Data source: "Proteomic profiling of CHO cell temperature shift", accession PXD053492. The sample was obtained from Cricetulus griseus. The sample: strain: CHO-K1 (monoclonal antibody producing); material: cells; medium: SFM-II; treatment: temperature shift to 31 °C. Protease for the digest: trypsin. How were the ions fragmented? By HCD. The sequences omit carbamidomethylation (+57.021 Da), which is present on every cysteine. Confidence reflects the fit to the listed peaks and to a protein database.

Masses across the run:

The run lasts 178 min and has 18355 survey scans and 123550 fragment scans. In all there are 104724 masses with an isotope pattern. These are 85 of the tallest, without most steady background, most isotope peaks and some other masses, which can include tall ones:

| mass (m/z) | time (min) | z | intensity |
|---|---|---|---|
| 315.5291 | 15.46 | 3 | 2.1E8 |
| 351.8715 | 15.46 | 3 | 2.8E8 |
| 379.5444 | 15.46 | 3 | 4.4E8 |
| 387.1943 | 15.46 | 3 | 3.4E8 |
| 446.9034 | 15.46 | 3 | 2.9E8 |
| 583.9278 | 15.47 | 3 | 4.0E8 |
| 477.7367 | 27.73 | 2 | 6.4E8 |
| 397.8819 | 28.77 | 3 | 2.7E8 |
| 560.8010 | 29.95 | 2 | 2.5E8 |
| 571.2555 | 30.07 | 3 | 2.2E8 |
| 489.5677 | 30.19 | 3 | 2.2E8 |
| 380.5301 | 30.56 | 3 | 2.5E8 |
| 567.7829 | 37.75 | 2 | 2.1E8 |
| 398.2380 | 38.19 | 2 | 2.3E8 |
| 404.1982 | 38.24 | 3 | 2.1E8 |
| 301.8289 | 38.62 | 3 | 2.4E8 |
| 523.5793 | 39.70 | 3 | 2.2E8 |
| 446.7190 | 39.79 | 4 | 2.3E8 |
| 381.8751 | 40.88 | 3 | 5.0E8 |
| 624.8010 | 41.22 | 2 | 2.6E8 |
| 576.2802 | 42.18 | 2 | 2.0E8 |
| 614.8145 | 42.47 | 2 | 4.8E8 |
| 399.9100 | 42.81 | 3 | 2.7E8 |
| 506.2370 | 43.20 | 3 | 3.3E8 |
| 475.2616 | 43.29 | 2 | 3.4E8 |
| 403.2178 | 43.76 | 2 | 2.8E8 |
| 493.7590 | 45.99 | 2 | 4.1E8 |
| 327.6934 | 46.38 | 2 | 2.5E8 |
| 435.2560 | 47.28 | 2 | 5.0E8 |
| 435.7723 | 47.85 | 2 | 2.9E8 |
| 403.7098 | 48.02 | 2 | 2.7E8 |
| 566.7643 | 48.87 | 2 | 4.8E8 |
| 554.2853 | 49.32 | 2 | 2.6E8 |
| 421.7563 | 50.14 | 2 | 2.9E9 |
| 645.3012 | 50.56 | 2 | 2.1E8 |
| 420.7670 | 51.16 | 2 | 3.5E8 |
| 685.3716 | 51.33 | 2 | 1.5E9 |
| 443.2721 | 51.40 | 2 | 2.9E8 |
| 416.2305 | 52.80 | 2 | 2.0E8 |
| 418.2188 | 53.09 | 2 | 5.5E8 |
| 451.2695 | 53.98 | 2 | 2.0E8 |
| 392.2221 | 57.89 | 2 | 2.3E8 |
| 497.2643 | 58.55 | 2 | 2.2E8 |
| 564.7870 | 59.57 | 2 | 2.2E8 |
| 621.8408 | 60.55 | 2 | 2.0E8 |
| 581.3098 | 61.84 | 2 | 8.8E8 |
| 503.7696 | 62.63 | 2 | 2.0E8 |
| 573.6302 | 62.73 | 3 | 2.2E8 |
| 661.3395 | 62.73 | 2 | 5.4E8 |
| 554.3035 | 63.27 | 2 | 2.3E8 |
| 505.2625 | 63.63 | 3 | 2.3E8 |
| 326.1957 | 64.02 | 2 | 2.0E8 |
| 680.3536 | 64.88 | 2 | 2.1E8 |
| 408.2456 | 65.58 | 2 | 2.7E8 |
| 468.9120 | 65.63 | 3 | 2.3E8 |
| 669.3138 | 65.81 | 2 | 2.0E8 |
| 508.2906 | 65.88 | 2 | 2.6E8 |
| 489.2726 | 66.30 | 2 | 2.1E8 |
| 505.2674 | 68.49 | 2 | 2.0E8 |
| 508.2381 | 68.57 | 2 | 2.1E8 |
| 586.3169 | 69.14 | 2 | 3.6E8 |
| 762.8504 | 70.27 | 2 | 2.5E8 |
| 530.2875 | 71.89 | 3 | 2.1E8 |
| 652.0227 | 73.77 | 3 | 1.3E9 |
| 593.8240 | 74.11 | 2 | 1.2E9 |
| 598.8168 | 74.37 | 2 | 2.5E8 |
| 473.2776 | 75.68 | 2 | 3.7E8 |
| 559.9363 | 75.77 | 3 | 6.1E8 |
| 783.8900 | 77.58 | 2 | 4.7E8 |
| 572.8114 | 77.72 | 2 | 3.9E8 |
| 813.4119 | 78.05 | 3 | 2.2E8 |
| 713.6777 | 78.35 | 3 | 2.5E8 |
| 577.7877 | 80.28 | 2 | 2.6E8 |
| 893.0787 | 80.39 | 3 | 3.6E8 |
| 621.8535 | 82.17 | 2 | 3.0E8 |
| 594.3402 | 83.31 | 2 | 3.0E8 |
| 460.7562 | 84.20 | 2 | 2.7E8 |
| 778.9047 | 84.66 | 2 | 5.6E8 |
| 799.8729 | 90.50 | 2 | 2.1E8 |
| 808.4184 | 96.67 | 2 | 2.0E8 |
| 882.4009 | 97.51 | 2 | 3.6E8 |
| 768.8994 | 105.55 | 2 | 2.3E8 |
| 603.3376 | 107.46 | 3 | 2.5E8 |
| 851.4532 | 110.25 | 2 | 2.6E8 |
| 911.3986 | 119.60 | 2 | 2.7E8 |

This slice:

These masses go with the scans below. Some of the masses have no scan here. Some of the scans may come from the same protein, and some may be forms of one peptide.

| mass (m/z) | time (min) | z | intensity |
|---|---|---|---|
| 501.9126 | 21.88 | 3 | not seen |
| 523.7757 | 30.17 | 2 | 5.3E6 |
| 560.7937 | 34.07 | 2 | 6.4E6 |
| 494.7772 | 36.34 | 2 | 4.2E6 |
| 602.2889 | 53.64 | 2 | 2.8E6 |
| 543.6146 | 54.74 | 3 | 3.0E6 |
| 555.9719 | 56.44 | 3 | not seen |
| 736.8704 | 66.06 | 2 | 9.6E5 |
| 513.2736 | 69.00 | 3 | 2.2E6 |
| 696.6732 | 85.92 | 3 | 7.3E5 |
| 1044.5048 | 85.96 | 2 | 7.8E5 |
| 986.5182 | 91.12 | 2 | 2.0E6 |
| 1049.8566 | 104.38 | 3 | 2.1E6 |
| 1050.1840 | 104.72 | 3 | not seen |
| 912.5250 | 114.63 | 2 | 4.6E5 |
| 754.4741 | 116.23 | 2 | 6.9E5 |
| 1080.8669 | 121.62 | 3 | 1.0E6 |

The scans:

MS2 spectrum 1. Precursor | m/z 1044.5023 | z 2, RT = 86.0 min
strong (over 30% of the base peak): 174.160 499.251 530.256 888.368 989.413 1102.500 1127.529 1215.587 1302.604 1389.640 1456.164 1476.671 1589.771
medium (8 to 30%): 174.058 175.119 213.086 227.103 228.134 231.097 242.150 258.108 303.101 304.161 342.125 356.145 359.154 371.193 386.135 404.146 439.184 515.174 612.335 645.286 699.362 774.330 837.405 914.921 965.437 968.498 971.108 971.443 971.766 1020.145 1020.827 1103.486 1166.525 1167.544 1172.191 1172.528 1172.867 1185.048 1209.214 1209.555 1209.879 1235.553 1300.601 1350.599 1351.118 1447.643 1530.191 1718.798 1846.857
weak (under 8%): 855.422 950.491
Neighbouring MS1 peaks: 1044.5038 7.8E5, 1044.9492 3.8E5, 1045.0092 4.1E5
Putative IDs: {"AAVQELSSSILTNEDPEER": "confident"}
From: Presenilin (Psen1, G3HNF2)
Ion assignments:
530.256 → y4
1476.671 → y13
1102.500 → y9
989.413 → y8
1389.640 → y12
1302.604 → y11
1589.771 → y14
1215.587 → y10
888.368 → y7
499.251 → b5
1718.798 → y15
175.119 → y1
258.108 → int(QE)
645.286 → y5
356.145 → int(PEE)
228.134 → int(VQ)
612.335 → b6
227.103 → int(PE)
774.330 → y6
304.161 → y2
371.193 → int(QEL)
699.362 → b7
968.498 → b10-H2O
914.921 → y16-H2O++
213.086 → int(DP)
1846.857 → y16
242.150 → b3
855.422 → b9-H2O

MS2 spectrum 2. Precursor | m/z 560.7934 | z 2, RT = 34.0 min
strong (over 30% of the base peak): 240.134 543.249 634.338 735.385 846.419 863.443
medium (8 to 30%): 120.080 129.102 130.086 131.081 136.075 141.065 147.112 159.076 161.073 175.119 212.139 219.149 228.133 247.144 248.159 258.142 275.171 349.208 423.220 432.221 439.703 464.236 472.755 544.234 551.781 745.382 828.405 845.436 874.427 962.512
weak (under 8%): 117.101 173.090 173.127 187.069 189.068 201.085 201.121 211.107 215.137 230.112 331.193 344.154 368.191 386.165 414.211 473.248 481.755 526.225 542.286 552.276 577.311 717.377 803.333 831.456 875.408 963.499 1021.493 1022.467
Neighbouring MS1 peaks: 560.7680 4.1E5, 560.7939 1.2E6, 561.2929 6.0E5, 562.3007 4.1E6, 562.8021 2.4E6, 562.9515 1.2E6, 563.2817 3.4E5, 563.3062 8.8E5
Putative IDs: {"GTVQTGLDTTK": "confident"}
From: Perilipin-4 (Plin4, A0A3L7HKZ8)
Ion assignments:
735.385 → y7
846.419 → y8-NH3
634.338 → y6
240.134 → b3-H2O
863.443 → y8
423.220 → y8-H2O++
129.102 → y1-H2O
228.133 → int(VQ)
432.221 → y8++
147.112 → y1
464.236 → y4
845.436 → y8-H2O
159.076 → b2
962.512 → y9
131.081 → a2
349.208 → y3
551.781 → prec-H2O++
130.086 → y1-NH3
472.755 → y9-H2O++
258.142 → b3
248.159 → y2
141.065 → b2-H2O
717.377 → y7-H2O
552.276 → prec-NH3++
173.127 → int(TV-CO)
368.191 → y7++
201.121 → int(TV)
577.311 → y5
331.193 → y3-H2O
473.248 → y9-NH3++
481.755 → y9++
230.112 → int(QT)

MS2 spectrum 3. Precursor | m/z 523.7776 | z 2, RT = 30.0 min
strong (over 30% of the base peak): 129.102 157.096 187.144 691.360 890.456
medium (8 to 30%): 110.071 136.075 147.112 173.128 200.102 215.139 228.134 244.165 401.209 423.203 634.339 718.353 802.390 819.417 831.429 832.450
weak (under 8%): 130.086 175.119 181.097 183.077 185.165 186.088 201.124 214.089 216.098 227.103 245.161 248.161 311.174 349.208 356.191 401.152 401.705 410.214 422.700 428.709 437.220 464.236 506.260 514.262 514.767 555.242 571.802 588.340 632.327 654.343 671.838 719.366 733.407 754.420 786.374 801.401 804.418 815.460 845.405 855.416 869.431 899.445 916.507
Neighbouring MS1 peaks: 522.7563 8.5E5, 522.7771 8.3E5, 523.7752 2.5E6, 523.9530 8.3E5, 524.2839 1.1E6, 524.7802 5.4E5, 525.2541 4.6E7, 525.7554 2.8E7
Putative IDs: {"GVAQGGLDTTK": "confident"}
From: Perilipin-4 (Plin4, A0A3L7HKZ8)
Ion assignments:
129.102 → a2
691.360 → y7
157.096 → b2
890.456 → y9
200.102 → int(AQ)
802.390 → y8-NH3
401.209 → y8-H2O++
147.112 → y1
228.134 → b3
634.339 → y6
819.417 → y8
514.767 → prec-H2O++
130.086 → y1-NH3
349.208 → y3
464.236 → y4
437.220 → y9-NH3++
248.161 → y2
801.401 → y8-H2O
410.214 → y8++
401.705 → y8-NH3++
356.191 → b4
186.088 → int(QG)
Looks chimeric with: KVEAPETNIDKTPK (3+), giving y2 244.165, b6 654.343, y7 815.460, b8 869.431, y8 916.507

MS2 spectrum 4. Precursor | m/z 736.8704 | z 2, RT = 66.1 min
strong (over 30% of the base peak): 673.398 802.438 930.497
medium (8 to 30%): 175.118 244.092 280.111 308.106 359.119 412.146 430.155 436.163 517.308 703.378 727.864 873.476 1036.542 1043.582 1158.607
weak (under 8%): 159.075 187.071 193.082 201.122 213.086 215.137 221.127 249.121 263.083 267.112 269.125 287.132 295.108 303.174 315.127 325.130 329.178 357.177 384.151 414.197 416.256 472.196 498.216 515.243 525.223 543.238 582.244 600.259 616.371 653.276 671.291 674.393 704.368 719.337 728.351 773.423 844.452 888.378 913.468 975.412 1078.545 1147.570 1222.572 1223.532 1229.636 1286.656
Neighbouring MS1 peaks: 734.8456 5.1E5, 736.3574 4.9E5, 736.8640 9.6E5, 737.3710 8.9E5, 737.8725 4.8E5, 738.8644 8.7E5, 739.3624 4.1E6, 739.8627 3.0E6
Putative IDs: {"ADGADLGAEGVTLQR": "confident"}
From: Large neutral amino acids transporter small subunit 1 isoform X1 (Slc7a5, A0A8C2MQ76)
Ion assignments:
930.497 → y9
802.438 → y7
673.398 → y6
244.092 → b3
873.476 → y8
1158.607 → y11
1043.582 → y10
517.308 → y4
430.155 → b5
412.146 → b5-H2O
175.118 → y1
727.864 → prec-H2O++
359.119 → int(DGAD)
515.243 → a6
187.071 → b2
543.238 → b6
357.177 → int(GADL)
287.132 → a4
582.244 → b7-H2O
315.127 → b4
416.256 → y3
728.351 → prec-NH3++
600.259 → b7
671.291 → b8
525.223 → b6-H2O
303.174 → y2
215.137 → int(TL)
159.075 → a2
616.371 → y5
1286.656 → y13
201.122 → int(VT)
913.468 → y9-NH3
1229.636 → y12

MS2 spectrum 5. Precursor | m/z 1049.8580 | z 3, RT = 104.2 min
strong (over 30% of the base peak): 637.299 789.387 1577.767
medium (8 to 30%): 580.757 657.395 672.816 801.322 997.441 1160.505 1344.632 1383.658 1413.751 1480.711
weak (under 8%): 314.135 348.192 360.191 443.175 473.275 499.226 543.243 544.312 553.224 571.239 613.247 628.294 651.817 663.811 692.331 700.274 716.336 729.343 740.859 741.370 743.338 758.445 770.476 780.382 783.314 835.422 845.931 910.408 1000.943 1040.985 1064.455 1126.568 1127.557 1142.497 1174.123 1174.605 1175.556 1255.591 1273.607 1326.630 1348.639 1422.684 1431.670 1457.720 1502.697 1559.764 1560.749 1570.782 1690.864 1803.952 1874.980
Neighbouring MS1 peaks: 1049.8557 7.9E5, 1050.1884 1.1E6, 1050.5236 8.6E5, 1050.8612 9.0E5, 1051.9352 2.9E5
Putative IDs: {"SPEEGAETPVYLALLPPGAEGPHGQFVQEK": "probable", "PSEEGAETPVYLALLPPGAEGPHGQFVQEK": "unlikely"}
The order of two neighbouring residues is in doubt.
From: a variant or close relative of Carbonyl reductase (NADPH) (CHCR2, Q924V2)
Ion assignments (best match):
1577.767 → y15
789.387 → y15++
1160.505 → b11
1480.711 → y14
997.441 → b10
801.322 → b8
1344.632 → b13
657.395 → int(PVYLAL)
1383.658 → y13
845.931 → y16++
1457.720 → b14
1690.864 → y16
700.274 → b7
740.859 → y14++
1570.782 → b15
443.175 → b4
544.312 → int(PVYLA)
1126.568 → y10
783.314 → b8-H2O
1559.764 → y15-H2O
1273.607 → b12
1326.630 → y12
553.224 → b6-H2O
571.239 → b6
780.382 → y15-H2O++
314.135 → b3
1174.123 → y22++
1255.591 → y11
1560.749 → y15-NH3
835.422 → y7
1803.952 → y17
1874.980 → y18
692.331 → y13++
1142.497 → b11-H2O
360.191 → int(PVY)
473.275 → int(PVYL)
543.243 → a6
348.192 → int(YLA)
613.247 → int(PEEGAE)

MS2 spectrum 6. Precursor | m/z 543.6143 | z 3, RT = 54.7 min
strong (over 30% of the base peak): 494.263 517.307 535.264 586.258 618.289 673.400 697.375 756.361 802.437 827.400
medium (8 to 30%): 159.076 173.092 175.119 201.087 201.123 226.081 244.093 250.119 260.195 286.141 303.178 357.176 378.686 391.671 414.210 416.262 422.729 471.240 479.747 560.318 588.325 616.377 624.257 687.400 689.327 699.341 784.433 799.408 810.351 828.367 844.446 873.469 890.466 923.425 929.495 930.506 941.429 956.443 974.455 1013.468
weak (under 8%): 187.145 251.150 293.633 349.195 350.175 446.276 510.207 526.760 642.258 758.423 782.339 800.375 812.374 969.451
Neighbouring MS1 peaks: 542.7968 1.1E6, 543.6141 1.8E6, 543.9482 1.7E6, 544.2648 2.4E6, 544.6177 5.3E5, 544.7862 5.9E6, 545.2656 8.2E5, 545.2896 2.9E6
Compared with scan 4, this peptide measures about 156.09 Da heavier. Shared peaks include that scan's y2, y3, y4, y5, y6, y7, y8 and y9. Moved by the same mass: that scan's b5 to 586.258 (b6 here), b6 to 699.341 (b7 here), b7 to 756.361 (b8 here), b8 to 827.400 (b9 here).
Putative IDs: {"RADGADLGAEGVTLQR": "confident"}
From: Large neutral amino acids transporter small subunit 1 isoform X1 (Slc7a5, A0A8C2MQ76)
Ion assignments:
673.400 → y6
586.258 → b6
756.361 → b8
517.307 → y4
802.437 → y7
827.400 → b9
1013.468 → b11
699.341 → b7
930.506 → y9
616.377 → y5
416.262 → y3
175.119 → y1
378.686 → b8++
286.141 → int(DLG)
303.178 → y2
201.123 → int(VT)
784.433 → y7-H2O
357.176 → int(GADL)
956.443 → b10
799.408 → a9
201.087 → int(AE)
414.210 → b9++
873.469 → y8
173.092 → int(AE-CO)
350.175 → b7++
293.633 → b6++
Looks chimeric with: ENFHNWLK (2+), giving b2 244.093, y2 260.195, y3 446.276, y4 560.318, y5 697.375, y6 844.446, b7 941.429

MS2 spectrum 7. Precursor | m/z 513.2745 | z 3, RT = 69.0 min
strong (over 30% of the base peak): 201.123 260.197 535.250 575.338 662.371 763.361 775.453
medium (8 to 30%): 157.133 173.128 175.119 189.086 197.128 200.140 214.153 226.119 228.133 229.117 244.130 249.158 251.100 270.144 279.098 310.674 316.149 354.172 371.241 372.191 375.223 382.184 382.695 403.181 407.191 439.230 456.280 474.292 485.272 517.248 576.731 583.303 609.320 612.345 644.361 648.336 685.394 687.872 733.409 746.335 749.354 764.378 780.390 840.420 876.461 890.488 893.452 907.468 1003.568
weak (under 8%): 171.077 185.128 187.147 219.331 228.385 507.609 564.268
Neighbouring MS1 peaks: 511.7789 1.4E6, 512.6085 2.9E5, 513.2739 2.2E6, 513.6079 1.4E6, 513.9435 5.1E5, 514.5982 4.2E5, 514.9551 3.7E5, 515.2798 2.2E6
Putative IDs: {"YDKQIDLSTVDLK": "confident"}
From: Mesencephalic astrocyte-derived neurotrophic factor (I79_006608, G3H8A8)
Ion assignments:
662.371 → y6
260.197 → y2
575.338 → y5
763.361 → b6
201.123 → int(LS)
535.250 → b4
775.453 → y7
474.292 → y4
173.128 → int(LS-CO)
375.223 → y3
382.184 → b6++
316.149 → int(DLS)
890.488 → y8
403.181 → int(STVD)
485.272 → int(DKQI)
648.336 → b5
687.872 → y12++
189.086 → int(ST)
229.117 → int(ID)
244.130 → int(DK)
746.335 → b6-NH3
1003.568 → y9
407.191 → b3
251.100 → a2
644.361 → y6-H2O
456.280 → y4-H2O
279.098 → b2
171.077 → int(ST-H2O)

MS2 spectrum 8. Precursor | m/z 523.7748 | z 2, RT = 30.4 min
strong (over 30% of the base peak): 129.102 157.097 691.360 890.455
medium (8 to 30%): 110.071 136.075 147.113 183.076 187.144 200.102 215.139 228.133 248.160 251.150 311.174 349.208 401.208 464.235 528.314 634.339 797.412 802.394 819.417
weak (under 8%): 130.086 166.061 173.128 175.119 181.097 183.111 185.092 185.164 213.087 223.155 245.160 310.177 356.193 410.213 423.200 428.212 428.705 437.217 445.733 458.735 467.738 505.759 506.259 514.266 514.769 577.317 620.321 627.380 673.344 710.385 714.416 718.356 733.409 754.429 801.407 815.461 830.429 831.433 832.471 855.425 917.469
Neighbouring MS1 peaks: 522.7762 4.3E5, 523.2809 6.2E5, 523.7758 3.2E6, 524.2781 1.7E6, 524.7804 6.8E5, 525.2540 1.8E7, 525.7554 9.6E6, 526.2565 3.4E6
The same precursor as scan 3 and at about the same time. Shared peaks include scan 3's y2, y3, y4, y6, y7, y8, y8++ and y9.
Putative IDs: {"GVAQGGLDTTK": "confident"}
From: Perilipin-4 (Plin4, A0A3L7HKZ8)
Ion assignments:
691.360 → y7
129.102 → a2
157.097 → b2
890.455 → y9
802.394 → y8-NH3
200.102 → int(AQ)
819.417 → y8
401.208 → y8-H2O++
228.133 → b3
634.339 → y6
147.113 → y1
464.235 → y4
349.208 → y3
248.160 → y2
514.769 → prec-H2O++
410.213 → y8++
437.217 → y9-NH3++
130.086 → y1-NH3
445.733 → y9++
577.317 → y5
801.407 → y8-H2O
673.344 → y7-H2O
356.193 → b4

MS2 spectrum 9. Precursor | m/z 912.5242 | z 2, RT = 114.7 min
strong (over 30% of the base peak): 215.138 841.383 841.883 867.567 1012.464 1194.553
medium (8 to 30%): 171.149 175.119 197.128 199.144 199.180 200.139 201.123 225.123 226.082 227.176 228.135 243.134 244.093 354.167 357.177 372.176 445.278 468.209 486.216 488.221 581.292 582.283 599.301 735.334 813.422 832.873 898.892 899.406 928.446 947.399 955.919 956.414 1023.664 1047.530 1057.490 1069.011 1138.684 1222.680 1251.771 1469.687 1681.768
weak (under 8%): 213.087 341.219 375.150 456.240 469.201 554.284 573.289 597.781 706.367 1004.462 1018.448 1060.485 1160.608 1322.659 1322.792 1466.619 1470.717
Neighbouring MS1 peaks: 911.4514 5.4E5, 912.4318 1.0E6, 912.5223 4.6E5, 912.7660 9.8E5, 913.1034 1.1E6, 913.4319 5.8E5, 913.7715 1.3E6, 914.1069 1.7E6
Putative IDs: {"VVSSEALDGVPILVLANK": "probable"}
From: ADP-ribosylation factor-related protein 1 isoform X1 (Arfrp1, A0A9J7G493)
Ion assignments:
867.567 → y8
1138.684 → y11
1251.771 → y12
445.278 → y4
1023.664 → y10
199.144 → b2
171.149 → a2
573.289 → b6
Looks chimeric with: EIENIILNDPDFQHEDYNFLTR (3+), giving y1 175.119, b2 243.134, b3 372.176, b5 599.301, y6 813.422, y8 1057.490, y9 1194.553, y11 1469.687, y13 1681.768

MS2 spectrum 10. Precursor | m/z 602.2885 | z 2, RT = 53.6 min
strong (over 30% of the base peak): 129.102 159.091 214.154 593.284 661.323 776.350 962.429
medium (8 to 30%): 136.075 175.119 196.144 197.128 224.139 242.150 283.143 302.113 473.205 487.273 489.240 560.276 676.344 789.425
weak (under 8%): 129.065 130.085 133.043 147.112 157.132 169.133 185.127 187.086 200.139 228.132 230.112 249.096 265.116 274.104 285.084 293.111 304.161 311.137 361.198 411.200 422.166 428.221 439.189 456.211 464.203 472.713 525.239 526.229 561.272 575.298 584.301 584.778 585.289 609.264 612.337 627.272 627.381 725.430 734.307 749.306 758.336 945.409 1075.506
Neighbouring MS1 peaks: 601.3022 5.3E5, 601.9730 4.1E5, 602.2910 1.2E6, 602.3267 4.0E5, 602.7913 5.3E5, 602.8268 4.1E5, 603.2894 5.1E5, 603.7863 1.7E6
Putative IDs: {"QIWDTAGQER": "possible", "QLWDTAGQER": "unlikely"}
Leucine and isoleucine cannot be told apart here.
From: Ras-related protein Rab-7a (Rab7a, G3HID1)
Ion assignments (best match):
962.429 → y8
214.154 → a2
593.284 → prec-H2O++
776.350 → y7
661.323 → y6
159.091 → imm. W
489.240 → y4
560.276 → y5
224.139 → b2-H2O
175.119 → y1
242.150 → b2
302.113 → int(WD)
473.205 → y8-NH3++
230.112 → int(TAG)
129.065 → int(AG)
411.200 → b3-NH3
758.336 → y7-H2O
525.239 → b4-H2O
1075.506 → y9
945.409 → y8-NH3
526.229 → b4-NH3
627.272 → b5-NH3
472.713 → y8-H2O++
304.161 → y2

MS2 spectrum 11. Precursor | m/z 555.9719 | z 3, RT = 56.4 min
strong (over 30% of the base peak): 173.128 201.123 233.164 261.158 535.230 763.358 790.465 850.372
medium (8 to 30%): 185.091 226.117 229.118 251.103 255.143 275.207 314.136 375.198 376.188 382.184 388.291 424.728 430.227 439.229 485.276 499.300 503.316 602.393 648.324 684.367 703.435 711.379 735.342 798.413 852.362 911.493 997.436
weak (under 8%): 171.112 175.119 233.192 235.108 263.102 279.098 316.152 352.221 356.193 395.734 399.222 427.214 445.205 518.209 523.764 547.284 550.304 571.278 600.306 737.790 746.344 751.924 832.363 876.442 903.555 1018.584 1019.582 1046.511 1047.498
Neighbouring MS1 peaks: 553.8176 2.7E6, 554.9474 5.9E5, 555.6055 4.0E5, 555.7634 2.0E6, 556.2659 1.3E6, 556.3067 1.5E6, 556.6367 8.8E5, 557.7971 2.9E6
Compared with scan 7, the neutral mass is about 128.09 Da heavier. Recurring here: that scan's b2, b5, b6 and b6++. Moved by the same mass: scan 7's y2 to 388.291 (y3 here), y3 to 503.316 (y4 here), y4 to 602.393 (y5 here), y5 to 703.435 (y6 here), y6 to 790.465 (y7 here).
Putative IDs: {"YDKQIDLSTVDLKK": "confident"}
From: Mesencephalic astrocyte-derived neurotrophic factor (I79_006608, G3H8A8)
Ion assignments:
763.358 → b6
790.465 → y7
703.435 → y6
503.316 → y4
602.393 → y5
382.184 → b6++
648.324 → b5
275.207 → y2
388.291 → y3
251.103 → a2
876.442 → b7
903.555 → y8
395.734 → y7++
751.924 → y13++
352.221 → y6++
550.304 → prec-NH3+++
279.098 → b2
1046.511 → b9-H2O
523.764 → b9-H2O++
1019.582 → y9 iso1
1018.584 → y9
746.344 → b6-NH3
316.152 → b5-NH3++
1047.498 → b9-NH3
Looks chimeric with: LFDSICNNK (2+), giving b2 261.158, y3 375.198, b3 376.188, y4 535.230, y6 735.342, b7 850.372, y8 997.436

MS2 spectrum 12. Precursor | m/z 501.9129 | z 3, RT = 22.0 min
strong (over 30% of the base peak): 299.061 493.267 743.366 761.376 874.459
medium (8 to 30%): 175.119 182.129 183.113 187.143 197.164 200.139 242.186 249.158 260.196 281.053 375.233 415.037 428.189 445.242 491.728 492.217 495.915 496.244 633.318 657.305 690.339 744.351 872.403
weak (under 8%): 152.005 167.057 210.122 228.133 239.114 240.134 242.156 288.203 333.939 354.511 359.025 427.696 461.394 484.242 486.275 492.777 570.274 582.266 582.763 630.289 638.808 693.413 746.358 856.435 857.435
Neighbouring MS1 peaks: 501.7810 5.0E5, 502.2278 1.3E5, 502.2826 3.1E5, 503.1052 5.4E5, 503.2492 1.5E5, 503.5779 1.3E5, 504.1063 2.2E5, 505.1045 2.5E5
Putative IDs: {"QVLYQQSSGHNSR": "confident"}
From: Mammalian ependymin-related protein 1 (I79_001595, G3GV64)
Ion assignments:
743.366 → b6-NH3
744.351 → y7
492.217 → y9-NH3++
496.244 → prec-NH3+++
175.119 → y1
491.728 → y9-H2O++
200.139 → a2
872.403 → y8
495.915 → prec-H2O+++
428.189 → y8-NH3++
657.305 → y6
582.763 → y10++ iso1
427.696 → y8-H2O++
638.808 → y11++
210.122 → b2-H2O
228.133 → b2
570.274 → y5
582.266 → y10++
486.275 → b4-H2O
630.289 → y11-NH3++
Looks chimeric with: KIQEESLR (2+), giving b2 242.186, y2 288.203, y3 375.233, y5 633.318, y6 761.376, y7 874.459

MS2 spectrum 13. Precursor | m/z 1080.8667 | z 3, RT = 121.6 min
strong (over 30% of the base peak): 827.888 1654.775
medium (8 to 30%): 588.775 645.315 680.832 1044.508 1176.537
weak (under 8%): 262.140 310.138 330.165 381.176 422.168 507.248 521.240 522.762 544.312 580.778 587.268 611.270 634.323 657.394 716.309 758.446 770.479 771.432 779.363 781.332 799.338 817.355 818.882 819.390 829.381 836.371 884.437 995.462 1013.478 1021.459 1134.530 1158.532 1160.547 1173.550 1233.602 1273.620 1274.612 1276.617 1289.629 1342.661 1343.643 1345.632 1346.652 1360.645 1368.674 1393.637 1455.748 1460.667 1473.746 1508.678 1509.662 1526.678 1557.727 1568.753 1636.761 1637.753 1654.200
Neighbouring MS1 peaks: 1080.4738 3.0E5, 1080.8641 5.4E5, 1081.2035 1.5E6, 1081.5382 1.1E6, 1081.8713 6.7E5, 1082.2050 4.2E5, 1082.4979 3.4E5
Putative IDs: {"TVEEGAETPVYLALLPPDATEPQGQLVCDK": "confident"}
From: a variant or close relative of Carbonyl reductase (NADPH) (CHCR2, Q924V2)
Ion assignments:
827.888 → y15++
1654.775 → y15
1044.508 → y9
1176.537 → b11
422.168 → y3
1013.478 → b10
817.355 → b8
611.270 → int(PPDATE)
819.390 → y7
1557.727 → y14
1360.645 → b13
657.394 → int(PVYLAL)
634.323 → y5
522.762 → y9++
544.312 → int(PVYLA)
1637.753 → y15-NH3
884.437 → y16++
1342.661 → b13-H2O
521.240 → y4
779.363 → y14++
1460.667 → y13
716.309 → b7
799.338 → b8-H2O
1345.632 → y12
1274.612 → y11
1636.761 → y15-H2O
995.462 → b10-H2O
1289.629 → b12
330.165 → b3
818.882 → y15-H2O++
1473.746 → b14
381.176 → int(PPDA)
310.138 → int(PPD)
1158.532 → b11-H2O
262.140 → y2
1173.550 → y10
587.268 → b6
1455.748 → b14-H2O

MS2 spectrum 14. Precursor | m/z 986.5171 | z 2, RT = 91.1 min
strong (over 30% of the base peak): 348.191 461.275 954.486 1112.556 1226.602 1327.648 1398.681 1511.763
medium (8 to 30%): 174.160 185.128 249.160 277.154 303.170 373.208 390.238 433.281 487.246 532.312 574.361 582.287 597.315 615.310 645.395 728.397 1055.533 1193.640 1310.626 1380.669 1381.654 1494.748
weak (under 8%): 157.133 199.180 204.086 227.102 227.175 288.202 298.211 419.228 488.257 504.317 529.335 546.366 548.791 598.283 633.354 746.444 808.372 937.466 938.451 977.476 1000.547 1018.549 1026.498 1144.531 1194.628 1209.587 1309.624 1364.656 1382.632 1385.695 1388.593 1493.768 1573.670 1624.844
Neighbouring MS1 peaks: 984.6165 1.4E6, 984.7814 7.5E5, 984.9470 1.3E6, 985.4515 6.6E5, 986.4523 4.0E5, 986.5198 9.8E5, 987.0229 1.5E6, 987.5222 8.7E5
Putative IDs: {"ALYLIATNGTPELQNPEK": "confident"}
From: non-specific serine/threonine protein kinase (Pak2, G3GSK4)
Ion assignments:
348.191 → b3
1398.681 → y13
954.486 → y8
461.275 → b4
1327.648 → y12
1112.556 → y10
1226.602 → y11
1511.763 → y14
373.208 → y3
1381.654 → y13-NH3
487.246 → y4
433.281 → a4
574.361 → b5
1055.533 → y9
277.154 → int(LY)
1380.669 → y13-H2O
615.310 → y5
728.397 → y6
390.238 → int(LYL)
645.395 → b6
1310.626 → y12-NH3
1494.748 → y14-NH3
249.160 → int(LY-CO)
185.128 → b2
582.287 → int(PELQN)
546.366 → a5
227.175 → int(LI)
1309.624 → y12-H2O
157.133 → a2
1209.587 → y11-NH3
1000.547 → b10-H2O
298.211 → int(LIA)
227.102 → int(PE)
199.180 → int(LI-CO)
1493.768 → y14-H2O
937.466 → y8-NH3
598.283 → y5-NH3
1018.549 → b10
1624.844 → y15
746.444 → b7

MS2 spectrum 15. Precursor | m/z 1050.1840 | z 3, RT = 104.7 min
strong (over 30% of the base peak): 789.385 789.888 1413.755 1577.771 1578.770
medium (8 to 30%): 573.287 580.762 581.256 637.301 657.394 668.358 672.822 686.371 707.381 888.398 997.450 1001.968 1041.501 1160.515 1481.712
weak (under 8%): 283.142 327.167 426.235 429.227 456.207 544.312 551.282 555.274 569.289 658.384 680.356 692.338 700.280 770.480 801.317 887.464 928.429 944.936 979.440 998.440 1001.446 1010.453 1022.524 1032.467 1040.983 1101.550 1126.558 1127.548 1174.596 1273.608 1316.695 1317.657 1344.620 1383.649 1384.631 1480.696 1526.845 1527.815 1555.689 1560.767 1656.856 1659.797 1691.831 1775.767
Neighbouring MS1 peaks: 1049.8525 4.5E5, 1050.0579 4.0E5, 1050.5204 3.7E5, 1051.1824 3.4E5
Putative IDs: unidentified

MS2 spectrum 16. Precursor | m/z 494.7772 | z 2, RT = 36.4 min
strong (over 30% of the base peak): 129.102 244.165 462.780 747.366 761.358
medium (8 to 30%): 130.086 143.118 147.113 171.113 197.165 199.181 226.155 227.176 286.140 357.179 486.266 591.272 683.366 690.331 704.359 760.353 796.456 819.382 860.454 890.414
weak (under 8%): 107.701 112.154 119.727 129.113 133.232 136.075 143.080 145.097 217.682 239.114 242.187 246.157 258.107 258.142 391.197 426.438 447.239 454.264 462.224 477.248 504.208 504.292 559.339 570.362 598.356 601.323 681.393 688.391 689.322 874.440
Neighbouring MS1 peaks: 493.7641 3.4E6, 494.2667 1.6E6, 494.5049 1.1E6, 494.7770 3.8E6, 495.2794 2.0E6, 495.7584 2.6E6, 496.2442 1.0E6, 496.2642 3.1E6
Putative IDs: {"KINELM[Oxidation]PK": "confident"}
From: Mesencephalic astrocyte-derived neurotrophic factor (I79_006608, G3H8A8)
Ion assignments:
129.102 → y1-H2O
747.366 → y6
462.780 → prec-CH4SO++
244.165 → y2
860.454 → y7
486.266 → prec-NH3++
147.113 → y1
796.456 → y7-CH4SO
130.086 → y1-NH3
226.155 → y2-H2O
357.179 → int(INE)
504.208 → int(NELM[Oxidation])
598.356 → b5
504.292 → y4
391.197 → y3
570.362 → a5
242.187 → b2
681.393 → b6-CH4SO

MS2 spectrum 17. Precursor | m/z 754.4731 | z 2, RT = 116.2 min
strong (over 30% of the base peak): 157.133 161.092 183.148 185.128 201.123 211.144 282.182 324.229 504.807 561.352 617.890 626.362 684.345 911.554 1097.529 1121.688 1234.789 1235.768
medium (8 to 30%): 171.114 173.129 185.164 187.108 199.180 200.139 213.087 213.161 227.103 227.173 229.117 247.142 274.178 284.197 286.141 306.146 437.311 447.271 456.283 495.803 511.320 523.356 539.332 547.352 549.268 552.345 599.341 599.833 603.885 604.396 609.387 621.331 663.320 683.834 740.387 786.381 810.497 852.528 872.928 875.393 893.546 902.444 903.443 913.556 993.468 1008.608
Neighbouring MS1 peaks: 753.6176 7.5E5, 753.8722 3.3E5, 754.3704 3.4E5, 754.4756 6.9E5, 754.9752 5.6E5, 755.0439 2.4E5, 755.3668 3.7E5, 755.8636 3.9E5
Putative IDs: {"LAKPLSSLTPLILAA": "likely", "LAKPLSSLTPLIIAA": "unlikely"}
Leucine and isoleucine cannot be told apart here.
From: non-specific serine/threonine protein kinase (Pak2, G3GSK4)
Ion assignments (best match):
1121.688 → b11
911.554 → b9
1234.789 → b12
185.128 → b2
324.229 → int(PLI)
504.807 → b10++
561.352 → b11++
161.092 → y2
157.133 → a2
617.890 → b12++
599.341 → int(PLSSLT)
810.497 → b8
274.178 → y3
447.271 → b9-H2O++
609.387 → b12-NH3++
893.546 → b9-H2O
495.803 → b10-H2O++
1008.608 → b10
523.356 → b5
456.283 → b9++
552.345 → b11-H2O++
437.311 → int(PLIL)

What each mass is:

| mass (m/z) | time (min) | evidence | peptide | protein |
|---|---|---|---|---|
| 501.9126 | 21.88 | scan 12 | QVLYQQSSGHNSR | Mammalian ependymin-related protein 1 (G3GV64) |
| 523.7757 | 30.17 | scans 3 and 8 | GVAQGGLDTTK | Plin4 |
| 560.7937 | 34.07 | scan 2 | GTVQTGLDTTK | Plin4 |
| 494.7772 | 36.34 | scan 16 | KINELM[Oxidation]PK | Mesencephalic astrocyte-derived neurotrophic factor (G3H8A8) |
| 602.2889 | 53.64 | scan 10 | QIWDTAGQER (I or L uncertain) | Rab7a |
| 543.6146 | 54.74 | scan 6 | RADGADLGAEGVTLQR | Slc7a5 |
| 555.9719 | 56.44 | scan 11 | YDKQIDLSTVDLKK | Mesencephalic astrocyte-derived neurotrophic factor (G3H8A8) |
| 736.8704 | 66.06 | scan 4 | ADGADLGAEGVTLQR | Slc7a5 |
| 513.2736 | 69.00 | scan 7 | YDKQIDLSTVDLK | Mesencephalic astrocyte-derived neurotrophic factor (G3H8A8) |
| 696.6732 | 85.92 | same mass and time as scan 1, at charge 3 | AAVQELSSSILTNEDPEER | Psen1 |
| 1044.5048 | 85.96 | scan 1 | AAVQELSSSILTNEDPEER | Psen1 |
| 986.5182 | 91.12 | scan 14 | ALYLIATNGTPELQNPEK | Pak2 |
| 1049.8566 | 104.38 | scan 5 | SPEEGAETPVYLALLPPGAEGPHGQFVQEK | a variant or close relative of CHCR2 |
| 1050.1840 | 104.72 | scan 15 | unknown | - |
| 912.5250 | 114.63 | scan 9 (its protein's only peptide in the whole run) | VVSSEALDGVPILVLANK | Arfrp1 (rests on one peptide) |
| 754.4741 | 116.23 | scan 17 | LAKPLSSLTPLILAA (I or L uncertain) | Pak2 |
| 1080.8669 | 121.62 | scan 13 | TVEEGAETPVYLALLPPDATEPQGQLVCDK | a variant or close relative of CHCR2 |

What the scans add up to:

- Scans 2, 3 and 8: 2 peptides of Perilipin-4 (Plin4, A0A3L7HKZ8). These scans cover residues 214-224 and 247-257 of its 1416 residues.
- Scans 4 and 6: 2 peptides of Large neutral amino acids transporter small subunit 1 isoform X1 (Slc7a5, A0A8C2MQ76). These scans cover residues 32-47 of its 519 residues.
- Scans 5 and 13: 2 peptides of Carbonyl reductase (NADPH) (CHCR2, Q924V2) or of its close relatives.
- Scans 7, 11 and 16: 3 peptides of Mesencephalic astrocyte-derived neurotrophic factor (I79_006608, G3H8A8). These scans cover residues 156-169 and 198-205 of its 217 residues.
- Scans 14 and 17: 2 peptides of non-specific serine/threonine protein kinase (Pak2, G3GSK4). These scans cover residues 451-468 and 502-516 of its 524 residues.